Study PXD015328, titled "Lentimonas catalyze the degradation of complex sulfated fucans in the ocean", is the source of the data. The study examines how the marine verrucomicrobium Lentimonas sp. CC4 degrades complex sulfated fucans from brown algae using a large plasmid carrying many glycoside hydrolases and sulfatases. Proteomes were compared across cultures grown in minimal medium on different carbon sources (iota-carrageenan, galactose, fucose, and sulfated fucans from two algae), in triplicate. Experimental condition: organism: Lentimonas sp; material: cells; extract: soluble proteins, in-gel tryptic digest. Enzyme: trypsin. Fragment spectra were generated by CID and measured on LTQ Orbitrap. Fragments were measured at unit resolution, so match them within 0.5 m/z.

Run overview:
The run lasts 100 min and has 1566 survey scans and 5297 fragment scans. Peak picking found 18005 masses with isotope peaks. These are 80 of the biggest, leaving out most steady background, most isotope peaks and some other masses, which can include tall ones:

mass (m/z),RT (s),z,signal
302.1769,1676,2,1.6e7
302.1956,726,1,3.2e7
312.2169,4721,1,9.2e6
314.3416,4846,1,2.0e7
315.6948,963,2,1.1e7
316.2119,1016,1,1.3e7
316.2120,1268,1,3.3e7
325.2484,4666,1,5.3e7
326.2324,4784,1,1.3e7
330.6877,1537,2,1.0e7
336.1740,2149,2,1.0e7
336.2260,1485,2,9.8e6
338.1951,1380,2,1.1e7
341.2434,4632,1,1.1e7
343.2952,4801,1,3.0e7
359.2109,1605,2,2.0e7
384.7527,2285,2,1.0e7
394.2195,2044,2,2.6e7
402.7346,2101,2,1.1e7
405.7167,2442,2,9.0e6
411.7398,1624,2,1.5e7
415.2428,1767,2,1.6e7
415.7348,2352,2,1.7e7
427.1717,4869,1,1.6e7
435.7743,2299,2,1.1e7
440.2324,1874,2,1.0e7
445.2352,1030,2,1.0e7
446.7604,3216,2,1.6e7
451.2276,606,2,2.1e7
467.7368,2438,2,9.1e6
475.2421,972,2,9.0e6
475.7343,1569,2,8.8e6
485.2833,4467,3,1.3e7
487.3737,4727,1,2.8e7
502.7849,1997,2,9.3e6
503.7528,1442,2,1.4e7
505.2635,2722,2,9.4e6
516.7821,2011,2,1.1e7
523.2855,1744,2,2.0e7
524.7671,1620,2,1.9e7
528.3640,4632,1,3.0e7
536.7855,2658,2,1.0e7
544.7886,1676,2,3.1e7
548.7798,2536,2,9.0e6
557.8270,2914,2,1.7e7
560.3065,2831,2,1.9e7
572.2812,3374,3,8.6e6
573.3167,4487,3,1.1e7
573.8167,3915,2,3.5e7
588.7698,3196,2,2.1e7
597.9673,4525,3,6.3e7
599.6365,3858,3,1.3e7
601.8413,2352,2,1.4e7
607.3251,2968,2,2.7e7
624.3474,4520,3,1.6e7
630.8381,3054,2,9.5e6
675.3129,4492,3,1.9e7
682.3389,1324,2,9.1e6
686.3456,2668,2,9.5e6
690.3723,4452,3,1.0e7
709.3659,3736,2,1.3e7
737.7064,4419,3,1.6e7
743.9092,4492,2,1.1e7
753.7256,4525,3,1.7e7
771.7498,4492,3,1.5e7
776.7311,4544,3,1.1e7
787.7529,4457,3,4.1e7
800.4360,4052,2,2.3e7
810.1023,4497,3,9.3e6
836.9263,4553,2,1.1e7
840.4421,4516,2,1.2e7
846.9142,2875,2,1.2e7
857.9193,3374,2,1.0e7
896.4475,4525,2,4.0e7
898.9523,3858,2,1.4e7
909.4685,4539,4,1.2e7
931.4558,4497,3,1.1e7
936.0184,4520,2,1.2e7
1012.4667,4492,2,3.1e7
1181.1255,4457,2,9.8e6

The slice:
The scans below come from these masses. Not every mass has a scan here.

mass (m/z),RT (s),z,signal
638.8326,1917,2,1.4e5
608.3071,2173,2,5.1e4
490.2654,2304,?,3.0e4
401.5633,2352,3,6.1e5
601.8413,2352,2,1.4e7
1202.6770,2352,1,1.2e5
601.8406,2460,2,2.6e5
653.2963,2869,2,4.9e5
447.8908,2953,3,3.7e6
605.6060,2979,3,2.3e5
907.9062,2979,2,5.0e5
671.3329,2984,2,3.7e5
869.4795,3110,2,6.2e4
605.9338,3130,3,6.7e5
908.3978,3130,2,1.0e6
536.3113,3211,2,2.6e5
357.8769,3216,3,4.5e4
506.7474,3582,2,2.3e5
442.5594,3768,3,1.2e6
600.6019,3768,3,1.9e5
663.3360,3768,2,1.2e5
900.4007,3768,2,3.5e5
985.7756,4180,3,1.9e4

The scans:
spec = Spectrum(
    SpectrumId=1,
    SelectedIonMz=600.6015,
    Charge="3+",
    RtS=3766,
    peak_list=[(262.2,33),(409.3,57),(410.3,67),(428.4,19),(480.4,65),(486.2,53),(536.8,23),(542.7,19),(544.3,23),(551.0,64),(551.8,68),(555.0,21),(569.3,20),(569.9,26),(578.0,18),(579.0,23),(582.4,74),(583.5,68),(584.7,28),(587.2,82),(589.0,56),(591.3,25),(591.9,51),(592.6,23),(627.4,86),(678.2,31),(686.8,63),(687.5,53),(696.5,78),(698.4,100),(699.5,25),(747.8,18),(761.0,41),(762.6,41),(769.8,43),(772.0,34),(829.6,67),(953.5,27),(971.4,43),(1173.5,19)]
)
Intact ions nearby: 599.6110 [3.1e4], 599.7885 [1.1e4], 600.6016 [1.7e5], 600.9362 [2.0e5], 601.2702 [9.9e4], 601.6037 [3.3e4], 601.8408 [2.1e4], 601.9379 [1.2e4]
Interpretation: EQGIN[Deamidated]GQNEMAFAFDK (prob. 85%); alternatively EQGINGQ[Deamidated]NEMAFAFDK (prob. 10%)
The peaks do not settle the modification site.
Peak annotations for the first candidate:
* 262.2 = y_2+
* 409.3 = y_3+
* 410.3 = b_4-H2O+
* 428.4 = b_4+
* 480.4 = y_4+
* 486.2 = b_9++
* 536.8 = y_9++
* 542.7 = b_10-H2O++
* 551.8 = b_10++
* 587.2 = b_11++
* 627.4 = y_5+
* 686.8 = y_12++
* 696.5 = b_13++
* 698.4 = y_6+
* 699.5 = y_6+ iso1
* 761.0 = b_14-H2O++
* 769.8 = b_14++
* 772.0 = y_14++
* 829.6 = y_7+
* 953.5 = b_9-H2O+
* 971.4 = b_9+
* 1173.5 = b_11+

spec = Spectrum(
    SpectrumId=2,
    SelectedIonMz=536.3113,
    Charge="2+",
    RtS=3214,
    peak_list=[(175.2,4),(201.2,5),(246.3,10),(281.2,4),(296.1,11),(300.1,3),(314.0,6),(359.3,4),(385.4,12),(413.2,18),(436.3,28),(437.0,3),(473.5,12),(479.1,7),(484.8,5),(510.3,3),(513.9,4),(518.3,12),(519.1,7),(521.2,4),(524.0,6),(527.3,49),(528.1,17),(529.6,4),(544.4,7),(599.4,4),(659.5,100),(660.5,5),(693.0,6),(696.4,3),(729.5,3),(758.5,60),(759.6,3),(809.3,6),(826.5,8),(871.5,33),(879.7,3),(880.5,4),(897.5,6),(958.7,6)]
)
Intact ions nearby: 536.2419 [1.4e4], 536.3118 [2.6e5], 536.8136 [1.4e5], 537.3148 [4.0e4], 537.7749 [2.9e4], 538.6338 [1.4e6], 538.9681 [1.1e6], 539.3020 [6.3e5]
Interpretation: LSLVDANLAR (prob. 99%)
Peak annotations:
* 175.2 = y_1+
* 201.2 = b_2+
* 246.3 = y_2+
* 296.1 = b_3-H2O+
* 359.3 = y_3+
* 385.4 = a_4+
* 413.2 = b_4+
* 436.3 = y_8++
* 473.5 = y_4+
* 510.3 = b_5-H2O+
* 527.3 = p-H2O++
* 544.4 = y_5+
* 599.4 = b_6+
* 659.5 = y_6+
* 660.5 = y_6+ iso1
* 696.4 = b_7-NH3+
* 758.5 = y_7+
* 759.6 = y_7+ iso1
* 809.3 = b_8-NH3+
* 826.5 = b_8+
* 871.5 = y_8+
* 879.7 = b_9-H2O+
* 880.5 = b_9-NH3+
* 897.5 = b_9+
* 958.7 = y_9+

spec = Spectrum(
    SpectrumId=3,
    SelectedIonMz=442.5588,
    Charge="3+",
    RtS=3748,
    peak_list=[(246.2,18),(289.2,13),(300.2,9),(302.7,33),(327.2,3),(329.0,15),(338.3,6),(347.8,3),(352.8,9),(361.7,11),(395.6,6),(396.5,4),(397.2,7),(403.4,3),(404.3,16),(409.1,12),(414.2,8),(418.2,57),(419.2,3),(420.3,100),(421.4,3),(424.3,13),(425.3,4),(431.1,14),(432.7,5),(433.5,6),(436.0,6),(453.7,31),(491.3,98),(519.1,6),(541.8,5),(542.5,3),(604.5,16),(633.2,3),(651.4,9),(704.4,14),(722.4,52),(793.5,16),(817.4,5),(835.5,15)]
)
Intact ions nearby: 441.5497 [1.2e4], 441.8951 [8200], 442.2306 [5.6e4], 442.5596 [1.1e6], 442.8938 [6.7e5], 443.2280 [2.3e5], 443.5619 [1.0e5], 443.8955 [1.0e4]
Interpretation: EAHEAIAIAMNR (prob. 99%)
Peak annotations:
* 246.2 = y_4++
* 289.2 = y_2+
* 302.7 = y_5++
* 352.8 = b_7-H2O++
* 361.7 = b_7++
* 418.2 = b_8++
* 420.3 = y_3+
* 421.4 = y_3+ iso1
* 453.7 = b_9++
* 491.3 = y_4+
* 604.5 = y_5+
* 651.4 = b_6+
* 704.4 = b_7-H2O+
* 722.4 = b_7+
* 835.5 = b_8+

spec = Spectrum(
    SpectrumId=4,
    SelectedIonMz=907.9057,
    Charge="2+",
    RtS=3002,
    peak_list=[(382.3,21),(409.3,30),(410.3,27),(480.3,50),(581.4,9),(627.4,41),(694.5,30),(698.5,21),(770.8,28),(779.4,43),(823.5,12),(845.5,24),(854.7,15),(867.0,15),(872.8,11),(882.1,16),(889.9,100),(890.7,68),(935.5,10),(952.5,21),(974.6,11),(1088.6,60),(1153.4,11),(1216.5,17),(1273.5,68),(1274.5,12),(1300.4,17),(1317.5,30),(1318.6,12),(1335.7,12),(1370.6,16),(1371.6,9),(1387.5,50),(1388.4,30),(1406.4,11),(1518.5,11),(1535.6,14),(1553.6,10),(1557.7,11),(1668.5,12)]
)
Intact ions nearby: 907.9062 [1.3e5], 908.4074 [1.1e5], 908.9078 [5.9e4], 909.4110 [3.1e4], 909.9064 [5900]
Against scan 1, this peptide measures about 15.01 Da heavier. The peaks in common include that scan's y_3+, y_4+, y_5+ and y_6+. Moved by the same mass, divided by the ion's charge: scan 1's y_12++ to 694.5, y_14++ to 779.4.
Interpretation: EQGINGQNEM[Oxidation]AFAFDK (prob. 99%)
Peak annotations:
* 409.3 = y_3+
* 480.3 = y_4+
* 581.4 = b_6-H2O+
* 627.4 = y_5+
* 694.5 = y_12++
* 698.5 = y_6+
* 779.4 = y_14++
* 823.5 = b_8-H2O+
* 845.5 = y_7+
* 952.5 = b_9-H2O+
* 974.6 = y_8+
* 1088.6 = y_9+
* 1216.5 = y_10+
* 1273.5 = y_11+
* 1274.5 = y_11+ iso1
* 1335.7 = b_12+
* 1370.6 = y_12-NH3+
* 1371.6 = y_12-NH3+ iso1
* 1387.5 = y_12+
* 1388.4 = y_12+ iso1
* 1535.6 = b_14-H2O+
* 1557.7 = y_14+

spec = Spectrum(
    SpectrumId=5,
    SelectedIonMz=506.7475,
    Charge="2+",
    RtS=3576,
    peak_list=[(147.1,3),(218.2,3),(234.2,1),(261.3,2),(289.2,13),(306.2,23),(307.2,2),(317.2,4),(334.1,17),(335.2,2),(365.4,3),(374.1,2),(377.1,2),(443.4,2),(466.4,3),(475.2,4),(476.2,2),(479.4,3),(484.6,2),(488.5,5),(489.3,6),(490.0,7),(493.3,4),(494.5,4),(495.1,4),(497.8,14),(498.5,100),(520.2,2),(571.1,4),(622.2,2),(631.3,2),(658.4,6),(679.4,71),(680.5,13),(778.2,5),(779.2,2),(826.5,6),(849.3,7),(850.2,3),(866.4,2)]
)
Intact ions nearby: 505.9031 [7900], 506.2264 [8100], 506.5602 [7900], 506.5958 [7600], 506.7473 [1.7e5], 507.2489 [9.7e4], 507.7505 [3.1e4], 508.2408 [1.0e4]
Interpretation: WFGEQFAK (prob. 99%)
Peak annotations:
* 147.1 = y_1+
* 218.2 = y_2+
* 306.2 = a_2+
* 334.1 = b_2+
* 365.4 = y_3+
* 493.3 = y_4+
* 497.8 = p-H2O++
* 520.2 = b_4+
* 631.3 = b_5-NH3+
* 679.4 = y_6+
* 680.5 = y_6+ iso1
* 826.5 = y_7+
* 866.4 = b_7+

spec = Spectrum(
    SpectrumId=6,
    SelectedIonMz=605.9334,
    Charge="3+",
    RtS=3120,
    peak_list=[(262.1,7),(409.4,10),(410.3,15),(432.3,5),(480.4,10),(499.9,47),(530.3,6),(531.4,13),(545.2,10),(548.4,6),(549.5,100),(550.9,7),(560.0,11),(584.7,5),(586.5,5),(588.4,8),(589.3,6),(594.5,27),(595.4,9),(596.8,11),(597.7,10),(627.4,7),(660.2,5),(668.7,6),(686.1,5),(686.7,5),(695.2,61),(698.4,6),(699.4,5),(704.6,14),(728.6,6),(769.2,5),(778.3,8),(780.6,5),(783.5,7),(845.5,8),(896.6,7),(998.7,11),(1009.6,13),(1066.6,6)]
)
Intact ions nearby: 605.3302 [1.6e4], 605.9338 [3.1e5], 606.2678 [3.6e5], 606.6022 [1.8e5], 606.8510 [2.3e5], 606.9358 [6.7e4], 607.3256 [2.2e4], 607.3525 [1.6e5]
Relative to scan 4, this peptide measures about 0.98 Da heavier. The peaks in common include scan 4's y_3+, y_4+, y_5+, y_6+ and y_7+.
Interpretation: EQGIN[Deamidated]GQNEM[Oxidation]AFAFDK (prob. 75%); alternatively EQGINGQN[Deamidated]EM[Oxidation]AFAFDK (prob. 15%); alternatively EQGINGQ[Deamidated]NEM[Oxidation]AFAFDK (prob. 10%)
The peaks do not settle the modification site.
Peak annotations for the first candidate:
* 262.1 = y_2+
* 409.4 = y_3+
* 410.3 = b_4-H2O+
* 480.4 = y_4+
* 545.2 = y_9++
* 550.9 = b_10-H2O++
* 560.0 = b_10++
* 586.5 = b_11-H2O++
* 627.4 = y_5+
* 686.1 = y_12-H2O++
* 695.2 = y_12++
* 698.4 = y_6+
* 704.6 = b_13++
* 728.6 = b_7+
* 778.3 = b_14++
* 845.5 = y_7+

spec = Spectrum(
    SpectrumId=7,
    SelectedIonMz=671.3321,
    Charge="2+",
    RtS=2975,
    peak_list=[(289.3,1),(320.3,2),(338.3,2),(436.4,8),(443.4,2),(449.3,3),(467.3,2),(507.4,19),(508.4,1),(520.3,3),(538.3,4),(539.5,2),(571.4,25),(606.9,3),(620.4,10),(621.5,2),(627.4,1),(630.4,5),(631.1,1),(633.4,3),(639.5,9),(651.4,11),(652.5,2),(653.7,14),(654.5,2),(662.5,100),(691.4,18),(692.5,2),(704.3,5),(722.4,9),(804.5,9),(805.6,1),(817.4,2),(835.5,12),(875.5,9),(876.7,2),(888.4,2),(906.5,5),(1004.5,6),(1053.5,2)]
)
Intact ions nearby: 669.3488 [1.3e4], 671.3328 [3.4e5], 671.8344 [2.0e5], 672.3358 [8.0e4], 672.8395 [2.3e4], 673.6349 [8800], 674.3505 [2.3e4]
Against scan 3, the neutral mass is about 16.00 Da heavier. Shared peaks include scan 3's b_6+, b_7+ and b_8+. Shifted by that mass: that scan's y_3+ to 436.4, y_4+ to 507.4, y_5+ to 620.4.
Interpretation: EAHEAIAIAM[Oxidation]NR (prob. 99%)
Peak annotations:
* 338.3 = b_3+
* 436.4 = y_3+
* 449.3 = b_4-H2O+
* 467.3 = b_4+
* 507.4 = y_4+
* 508.4 = y_4+ iso1
* 520.3 = b_5-H2O+
* 538.3 = b_5+
* 539.5 = b_5+ iso1
* 571.4 = y_10++
* 606.9 = y_11++
* 620.4 = y_5+
* 621.5 = y_5+ iso1
* 633.4 = b_6-H2O+
* 651.4 = b_6+
* 652.5 = b_6+ iso1
* 662.5 = p-H2O++
* 691.4 = y_6+
* 692.5 = y_6+ iso1
* 704.3 = b_7-H2O+
* 722.4 = b_7+
* 804.5 = y_7+
* 805.6 = y_7+ iso1
* 817.4 = b_8-H2O+
* 835.5 = b_8+
* 875.5 = y_8+
* 876.7 = y_8+ iso1
* 906.5 = b_9+
* 1004.5 = y_9+
* 1053.5 = b_10+

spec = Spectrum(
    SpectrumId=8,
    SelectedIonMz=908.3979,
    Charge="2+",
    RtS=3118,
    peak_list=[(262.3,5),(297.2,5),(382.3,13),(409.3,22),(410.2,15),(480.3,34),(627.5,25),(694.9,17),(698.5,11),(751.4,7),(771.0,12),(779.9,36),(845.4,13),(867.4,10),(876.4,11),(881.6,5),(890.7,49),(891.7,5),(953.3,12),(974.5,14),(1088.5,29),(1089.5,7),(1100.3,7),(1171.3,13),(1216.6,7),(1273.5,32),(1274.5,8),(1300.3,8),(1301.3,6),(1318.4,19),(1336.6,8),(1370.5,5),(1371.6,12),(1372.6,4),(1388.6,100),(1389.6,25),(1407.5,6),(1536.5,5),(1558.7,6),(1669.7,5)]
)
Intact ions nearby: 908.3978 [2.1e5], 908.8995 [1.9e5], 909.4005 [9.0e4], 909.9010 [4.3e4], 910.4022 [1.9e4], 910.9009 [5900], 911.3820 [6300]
Against scan 4, the neutral mass is about 0.98 Da heavier. Recurring here: that scan's y_6+, y_7+, y_8+, y_9+, y_10+, y_11+, y_12++ and y_14++.
Interpretation: EQGIN[Deamidated]GQNEM[Oxidation]AFAFDK (prob. 98%)
Peak annotations:
* 262.3 = y_2+
* 297.2 = b_3-H2O+
* 409.3 = y_3+
* 480.3 = y_4+
* 627.5 = y_5+
* 694.9 = y_12++
* 698.5 = y_6+
* 751.4 = y_13++
* 771.0 = y_14-H2O++
* 779.9 = y_14++
* 845.4 = y_7+
* 953.3 = b_9-H2O+
* 974.5 = y_8+
* 1088.5 = y_9+
* 1089.5 = y_9+ iso1
* 1216.6 = y_10+
* 1273.5 = y_11+
* 1274.5 = y_11+ iso1
* 1336.6 = b_12+
* 1370.5 = y_12-H2O+
* 1371.6 = y_12-NH3+
* 1372.6 = y_12-NH3+ iso1
* 1388.6 = y_12+
* 1407.5 = b_13+
* 1558.7 = y_14+

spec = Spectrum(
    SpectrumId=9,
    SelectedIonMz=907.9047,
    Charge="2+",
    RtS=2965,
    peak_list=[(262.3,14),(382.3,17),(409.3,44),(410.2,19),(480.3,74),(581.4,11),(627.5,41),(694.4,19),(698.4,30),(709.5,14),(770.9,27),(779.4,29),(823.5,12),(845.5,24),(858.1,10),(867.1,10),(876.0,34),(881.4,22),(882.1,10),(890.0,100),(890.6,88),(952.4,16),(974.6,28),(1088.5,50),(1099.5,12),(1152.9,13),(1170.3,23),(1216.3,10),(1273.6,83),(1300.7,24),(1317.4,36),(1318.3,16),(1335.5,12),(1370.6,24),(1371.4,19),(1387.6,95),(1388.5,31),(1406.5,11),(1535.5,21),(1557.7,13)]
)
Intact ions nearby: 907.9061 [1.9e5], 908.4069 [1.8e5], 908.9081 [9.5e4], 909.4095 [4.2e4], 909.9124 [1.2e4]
Same precursor as scan 4. Recurring here: that scan's y_7+, y_8+, y_9+, y_11+, y_12+, y_12++, y_14+ and y_14++.
Interpretation: EQGINGQNEM[Oxidation]AFAFDK (prob. 99%)
Peak annotations:
* 262.3 = y_2+
* 409.3 = y_3+
* 480.3 = y_4+
* 581.4 = b_6-H2O+
* 627.5 = y_5+
* 694.4 = y_12++
* 698.4 = y_6+
* 709.5 = b_7-H2O+
* 779.4 = y_14++
* 823.5 = b_8-H2O+
* 845.5 = y_7+
* 974.6 = y_8+
* 1088.5 = y_9+
* 1099.5 = b_10-H2O+
* 1273.6 = y_11+
* 1335.5 = b_12+
* 1370.6 = y_12-NH3+
* 1387.6 = y_12+
* 1388.5 = y_12+ iso1
* 1406.5 = b_13+
* 1557.7 = y_14+

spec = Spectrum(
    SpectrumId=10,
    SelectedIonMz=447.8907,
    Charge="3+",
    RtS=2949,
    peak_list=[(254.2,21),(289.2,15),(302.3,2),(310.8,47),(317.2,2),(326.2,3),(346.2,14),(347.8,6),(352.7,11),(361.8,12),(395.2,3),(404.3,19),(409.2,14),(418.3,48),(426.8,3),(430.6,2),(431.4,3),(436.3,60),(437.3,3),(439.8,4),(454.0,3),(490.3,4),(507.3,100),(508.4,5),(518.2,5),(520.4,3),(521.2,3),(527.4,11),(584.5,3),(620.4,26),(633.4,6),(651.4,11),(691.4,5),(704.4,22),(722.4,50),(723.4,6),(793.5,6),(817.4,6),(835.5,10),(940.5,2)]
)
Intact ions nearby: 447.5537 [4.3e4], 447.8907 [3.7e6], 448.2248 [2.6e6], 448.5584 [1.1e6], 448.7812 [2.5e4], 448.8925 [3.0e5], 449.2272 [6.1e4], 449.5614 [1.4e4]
The same neutral mass as scan 7, at another charge and at about the same time. Recurring here: scan 7's b_6+, b_7+, b_8+, y_3+, y_4+, y_5+ and y_6+.
Interpretation: EAHEAIAIAM[Oxidation]NR (prob. 99%)
Peak annotations:
* 254.2 = y_4++
* 289.2 = y_2+
* 310.8 = y_5++
* 317.2 = b_6-H2O++
* 326.2 = b_6++
* 346.2 = y_6++
* 352.7 = b_7-H2O++
* 361.8 = b_7++
* 409.2 = b_8-H2O++
* 418.3 = b_8++
* 436.3 = y_3+
* 437.3 = y_3+ iso1
* 454.0 = b_9++
* 490.3 = y_4-NH3+
* 507.3 = y_4+
* 508.4 = y_4+ iso1
* 527.4 = b_10++
* 584.5 = b_11++
* 620.4 = y_5+
* 633.4 = b_6-H2O+
* 651.4 = b_6+
* 691.4 = y_6+
* 704.4 = b_7-H2O+
* 722.4 = b_7+
* 723.4 = b_7+ iso1
* 835.5 = b_8+

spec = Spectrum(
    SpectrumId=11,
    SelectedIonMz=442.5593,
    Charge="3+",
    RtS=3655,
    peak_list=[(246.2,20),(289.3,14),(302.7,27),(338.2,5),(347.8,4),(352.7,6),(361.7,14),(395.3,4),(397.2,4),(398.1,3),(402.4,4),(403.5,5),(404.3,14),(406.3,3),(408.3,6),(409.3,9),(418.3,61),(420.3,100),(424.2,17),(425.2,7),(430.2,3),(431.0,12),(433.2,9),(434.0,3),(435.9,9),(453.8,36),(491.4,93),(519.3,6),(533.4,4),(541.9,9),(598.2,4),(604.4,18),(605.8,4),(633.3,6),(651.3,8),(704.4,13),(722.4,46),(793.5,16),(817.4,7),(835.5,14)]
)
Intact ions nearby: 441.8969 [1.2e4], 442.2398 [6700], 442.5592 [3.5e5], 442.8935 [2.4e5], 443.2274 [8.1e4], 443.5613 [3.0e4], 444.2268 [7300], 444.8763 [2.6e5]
The same precursor as scan 3, but 2 min earlier. Shared peaks include scan 3's b_8++, b_9++, y_2+, y_3+, y_4+, y_4++, y_5+ and y_5++.
Interpretation: EAHEAIAIAMNR (prob. 99%)
Peak annotations:
* 246.2 = y_4++
* 289.3 = y_2+
* 302.7 = y_5++
* 361.7 = b_7++
* 409.3 = b_8-H2O++
* 418.3 = b_8++
* 420.3 = y_3+
* 453.8 = b_9++
* 491.4 = y_4+
* 519.3 = b_10++
* 604.4 = y_5+
* 633.3 = b_6-H2O+
* 651.3 = b_6+
* 704.4 = b_7-H2O+
* 722.4 = b_7+
* 835.5 = b_8+

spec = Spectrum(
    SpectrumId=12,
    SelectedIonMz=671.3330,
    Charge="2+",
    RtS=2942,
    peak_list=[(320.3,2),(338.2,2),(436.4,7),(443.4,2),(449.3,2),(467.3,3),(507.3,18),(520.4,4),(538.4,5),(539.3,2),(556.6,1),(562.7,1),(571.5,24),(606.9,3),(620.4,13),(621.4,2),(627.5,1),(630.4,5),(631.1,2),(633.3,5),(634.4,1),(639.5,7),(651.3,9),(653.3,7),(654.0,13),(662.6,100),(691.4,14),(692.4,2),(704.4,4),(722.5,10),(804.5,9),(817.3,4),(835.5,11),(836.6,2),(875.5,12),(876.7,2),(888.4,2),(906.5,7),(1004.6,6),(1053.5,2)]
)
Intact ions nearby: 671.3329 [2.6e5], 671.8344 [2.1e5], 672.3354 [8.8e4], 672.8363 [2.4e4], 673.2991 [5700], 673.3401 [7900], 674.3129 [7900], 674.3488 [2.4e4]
Same neutral mass as scan 10, in a different charge state and at about the same time. The peaks in common include scan 10's b_6+, b_7+, b_8+, y_3+, y_4+, y_5+ and y_6+.
Interpretation: EAHEAIAIAM[Oxidation]NR (prob. 99%)
Peak annotations:
* 320.3 = b_3-H2O+
* 338.2 = b_3+
* 436.4 = y_3+
* 449.3 = b_4-H2O+
* 467.3 = b_4+
* 507.3 = y_4+
* 520.4 = b_5-H2O+
* 538.4 = b_5+
* 539.3 = b_5+ iso1
* 571.5 = y_10++
* 606.9 = y_11++
* 620.4 = y_5+
* 621.4 = y_5+ iso1
* 633.3 = b_6-H2O+
* 651.3 = b_6+
* 662.6 = p-H2O++
* 691.4 = y_6+
* 692.4 = y_6+ iso1
* 704.4 = b_7-H2O+
* 722.5 = b_7+
* 804.5 = y_7+
* 835.5 = b_8+
* 836.6 = b_8+ iso1
* 875.5 = y_8+
* 876.7 = y_8+ iso1
* 906.5 = b_9+
* 1004.6 = y_9+

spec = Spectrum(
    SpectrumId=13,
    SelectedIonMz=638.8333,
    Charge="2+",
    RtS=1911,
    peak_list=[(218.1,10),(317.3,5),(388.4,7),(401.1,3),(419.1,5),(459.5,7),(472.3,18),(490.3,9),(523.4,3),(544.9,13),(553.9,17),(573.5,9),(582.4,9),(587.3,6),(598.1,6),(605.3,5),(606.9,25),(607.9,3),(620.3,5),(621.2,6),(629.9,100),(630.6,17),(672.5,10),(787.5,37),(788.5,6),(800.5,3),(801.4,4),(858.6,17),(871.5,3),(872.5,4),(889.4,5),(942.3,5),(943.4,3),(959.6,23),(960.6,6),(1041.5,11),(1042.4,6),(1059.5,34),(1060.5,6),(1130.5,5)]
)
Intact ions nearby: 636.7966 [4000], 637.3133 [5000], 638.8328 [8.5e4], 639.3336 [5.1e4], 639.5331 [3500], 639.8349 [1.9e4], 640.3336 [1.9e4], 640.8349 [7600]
Interpretation: LGM[Oxidation]TADNVAAVAK (prob. 99%)
Peak annotations:
* 218.1 = y_2+
* 317.3 = y_3+
* 388.4 = y_4+
* 459.5 = y_5+
* 472.3 = b_5-H2O+
* 490.3 = b_5+
* 544.9 = y_11-H2O++
* 553.9 = y_11++
* 573.5 = y_12-H2O++
* 582.4 = y_12++
* 587.3 = b_6-H2O+
* 605.3 = b_6+
* 629.9 = p-H2O++
* 672.5 = y_7+
* 787.5 = y_8+
* 788.5 = y_8+ iso1
* 800.5 = b_8-H2O+
* 801.4 = b_8-NH3+
* 858.6 = y_9+
* 871.5 = b_9-H2O+
* 872.5 = b_9-NH3+
* 889.4 = b_9+
* 959.6 = y_10+
* 960.6 = b_10+
* 1041.5 = b_11-H2O+
* 1042.4 = b_11-H2O+ iso1
* 1059.5 = b_11+
* 1060.5 = b_11+ iso1

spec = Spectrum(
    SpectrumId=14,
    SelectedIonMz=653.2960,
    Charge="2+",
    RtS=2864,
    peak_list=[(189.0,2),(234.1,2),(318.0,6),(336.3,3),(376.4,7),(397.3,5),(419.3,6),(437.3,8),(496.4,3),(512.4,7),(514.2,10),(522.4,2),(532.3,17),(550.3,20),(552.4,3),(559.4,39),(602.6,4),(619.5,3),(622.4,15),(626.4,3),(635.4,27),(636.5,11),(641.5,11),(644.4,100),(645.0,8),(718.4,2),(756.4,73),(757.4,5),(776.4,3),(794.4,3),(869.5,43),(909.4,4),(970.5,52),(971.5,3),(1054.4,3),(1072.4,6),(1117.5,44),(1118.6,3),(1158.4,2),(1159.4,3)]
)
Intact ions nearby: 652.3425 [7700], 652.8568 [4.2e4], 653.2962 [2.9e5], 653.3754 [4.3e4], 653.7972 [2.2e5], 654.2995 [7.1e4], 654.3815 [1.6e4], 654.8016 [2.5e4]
Interpretation: TSFTLDEDYSK (prob. 99%)
Peak annotations:
* 234.1 = y_2+
* 336.3 = b_3+
* 397.3 = y_3+
* 419.3 = b_4-H2O+
* 437.3 = b_4+
* 512.4 = y_4+
* 532.3 = b_5-H2O+
* 550.3 = b_5+
* 559.4 = y_9++
* 641.5 = y_5+
* 644.4 = p-H2O++
* 756.4 = y_6+
* 757.4 = y_6+ iso1
* 776.4 = b_7-H2O+
* 794.4 = b_7+
* 869.5 = y_7+
* 909.4 = b_8+
* 970.5 = y_8+
* 971.5 = y_8+ iso1
* 1054.4 = b_9-H2O+
* 1072.4 = b_9+
* 1117.5 = y_9+
* 1118.6 = y_9+ iso1

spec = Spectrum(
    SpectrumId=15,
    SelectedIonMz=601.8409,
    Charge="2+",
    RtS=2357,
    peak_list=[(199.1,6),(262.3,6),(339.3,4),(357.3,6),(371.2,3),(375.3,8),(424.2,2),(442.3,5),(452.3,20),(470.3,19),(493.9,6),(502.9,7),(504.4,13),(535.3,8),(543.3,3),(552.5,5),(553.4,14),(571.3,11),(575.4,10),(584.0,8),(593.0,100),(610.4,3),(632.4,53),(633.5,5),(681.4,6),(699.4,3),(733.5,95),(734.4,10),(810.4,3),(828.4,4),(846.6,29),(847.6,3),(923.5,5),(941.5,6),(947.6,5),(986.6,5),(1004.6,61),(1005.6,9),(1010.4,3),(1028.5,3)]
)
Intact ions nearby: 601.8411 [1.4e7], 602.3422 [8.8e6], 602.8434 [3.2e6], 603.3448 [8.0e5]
Interpretation: VVGTITGAEISR (prob. 99%)
Peak annotations:
* 199.1 = b_2+
* 262.3 = y_2+
* 339.3 = b_4-H2O+
* 375.3 = y_3+
* 442.3 = a_5+
* 452.3 = b_5-H2O+
* 470.3 = b_5+
* 502.9 = y_10++
* 504.4 = y_4+
* 552.5 = y_11++
* 553.4 = b_6-H2O+
* 571.3 = b_6+
* 575.4 = y_5+
* 593.0 = p-H2O++
* 610.4 = b_7-H2O+
* 632.4 = y_6+
* 633.5 = y_6+ iso1
* 681.4 = b_8-H2O+
* 699.4 = b_8+
* 733.5 = y_7+
* 734.4 = y_7+ iso1
* 846.6 = y_8+
* 847.6 = y_8+ iso1
* 941.5 = b_10+
* 947.6 = y_9+
* 986.6 = y_10-H2O+
* 1004.6 = y_10+
* 1005.6 = y_10+ iso1

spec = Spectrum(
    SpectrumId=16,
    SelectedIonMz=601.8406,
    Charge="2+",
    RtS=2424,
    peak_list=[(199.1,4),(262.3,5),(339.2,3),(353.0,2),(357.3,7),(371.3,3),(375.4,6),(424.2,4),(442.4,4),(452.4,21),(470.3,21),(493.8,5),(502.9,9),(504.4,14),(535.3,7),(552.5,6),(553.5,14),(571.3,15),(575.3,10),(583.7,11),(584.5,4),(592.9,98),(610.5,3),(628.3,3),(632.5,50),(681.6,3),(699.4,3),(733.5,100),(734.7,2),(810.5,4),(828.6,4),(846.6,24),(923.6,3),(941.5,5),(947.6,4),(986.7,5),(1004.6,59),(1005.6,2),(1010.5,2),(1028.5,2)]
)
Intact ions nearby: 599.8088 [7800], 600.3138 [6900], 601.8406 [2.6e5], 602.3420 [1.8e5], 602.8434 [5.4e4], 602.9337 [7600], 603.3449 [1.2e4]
Same precursor as scan 15. Shared peaks include that scan's y_5+, y_6+, y_7+, y_8+, y_9+, y_10+, y_10++ and y_11++.
Interpretation: VVGTITGAEISR (prob. 99%)
Peak annotations:
* 199.1 = b_2+
* 262.3 = y_2+
* 339.2 = b_4-H2O+
* 375.4 = y_3+
* 442.4 = a_5+
* 452.4 = b_5-H2O+
* 470.3 = b_5+
* 502.9 = y_10++
* 504.4 = y_4+
* 552.5 = y_11++
* 553.5 = b_6-H2O+
* 571.3 = b_6+
* 575.3 = y_5+
* 592.9 = p-H2O++
* 610.5 = b_7-H2O+
* 628.3 = b_7+
* 632.5 = y_6+
* 681.6 = b_8-H2O+
* 699.4 = b_8+
* 733.5 = y_7+
* 734.7 = y_7+ iso1
* 810.5 = b_9-H2O+
* 846.6 = y_8+
* 923.6 = b_10-H2O+
* 941.5 = b_10+
* 947.6 = y_9+
* 986.7 = y_10-H2O+
* 1004.6 = y_10+
* 1005.6 = y_10+ iso1
* 1010.5 = b_11-H2O+
* 1028.5 = b_11+

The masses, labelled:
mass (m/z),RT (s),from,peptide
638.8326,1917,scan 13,LGM[Oxidation]TADNVAAVAK
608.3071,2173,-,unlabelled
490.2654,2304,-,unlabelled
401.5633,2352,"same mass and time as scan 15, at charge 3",VVGTITGAEISR
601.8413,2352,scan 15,VVGTITGAEISR
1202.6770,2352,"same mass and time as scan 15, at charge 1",VVGTITGAEISR
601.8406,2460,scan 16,VVGTITGAEISR
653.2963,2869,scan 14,TSFTLDEDYSK
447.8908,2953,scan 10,EAHEAIAIAM[Oxidation]NR
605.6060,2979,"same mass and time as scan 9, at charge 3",EQGINGQNEM[Oxidation]AFAFDK
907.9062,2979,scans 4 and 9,EQGINGQNEM[Oxidation]AFAFDK
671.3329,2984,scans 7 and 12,EAHEAIAIAM[Oxidation]NR
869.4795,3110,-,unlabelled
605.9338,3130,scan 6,EQGIN[Deamidated]GQNEM[Oxidation]AFAFDK (site uncertain)
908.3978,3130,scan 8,EQGIN[Deamidated]GQNEM[Oxidation]AFAFDK
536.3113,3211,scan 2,LSLVDANLAR
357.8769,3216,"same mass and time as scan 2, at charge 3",LSLVDANLAR
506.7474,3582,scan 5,WFGEQFAK
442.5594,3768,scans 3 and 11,EAHEAIAIAMNR
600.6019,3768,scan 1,EQGIN[Deamidated]GQNEMAFAFDK (site uncertain)
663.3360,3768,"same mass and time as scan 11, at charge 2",EAHEAIAIAMNR
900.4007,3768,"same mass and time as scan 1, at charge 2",EQGIN[Deamidated]GQNEMAFAFDK (site uncertain)
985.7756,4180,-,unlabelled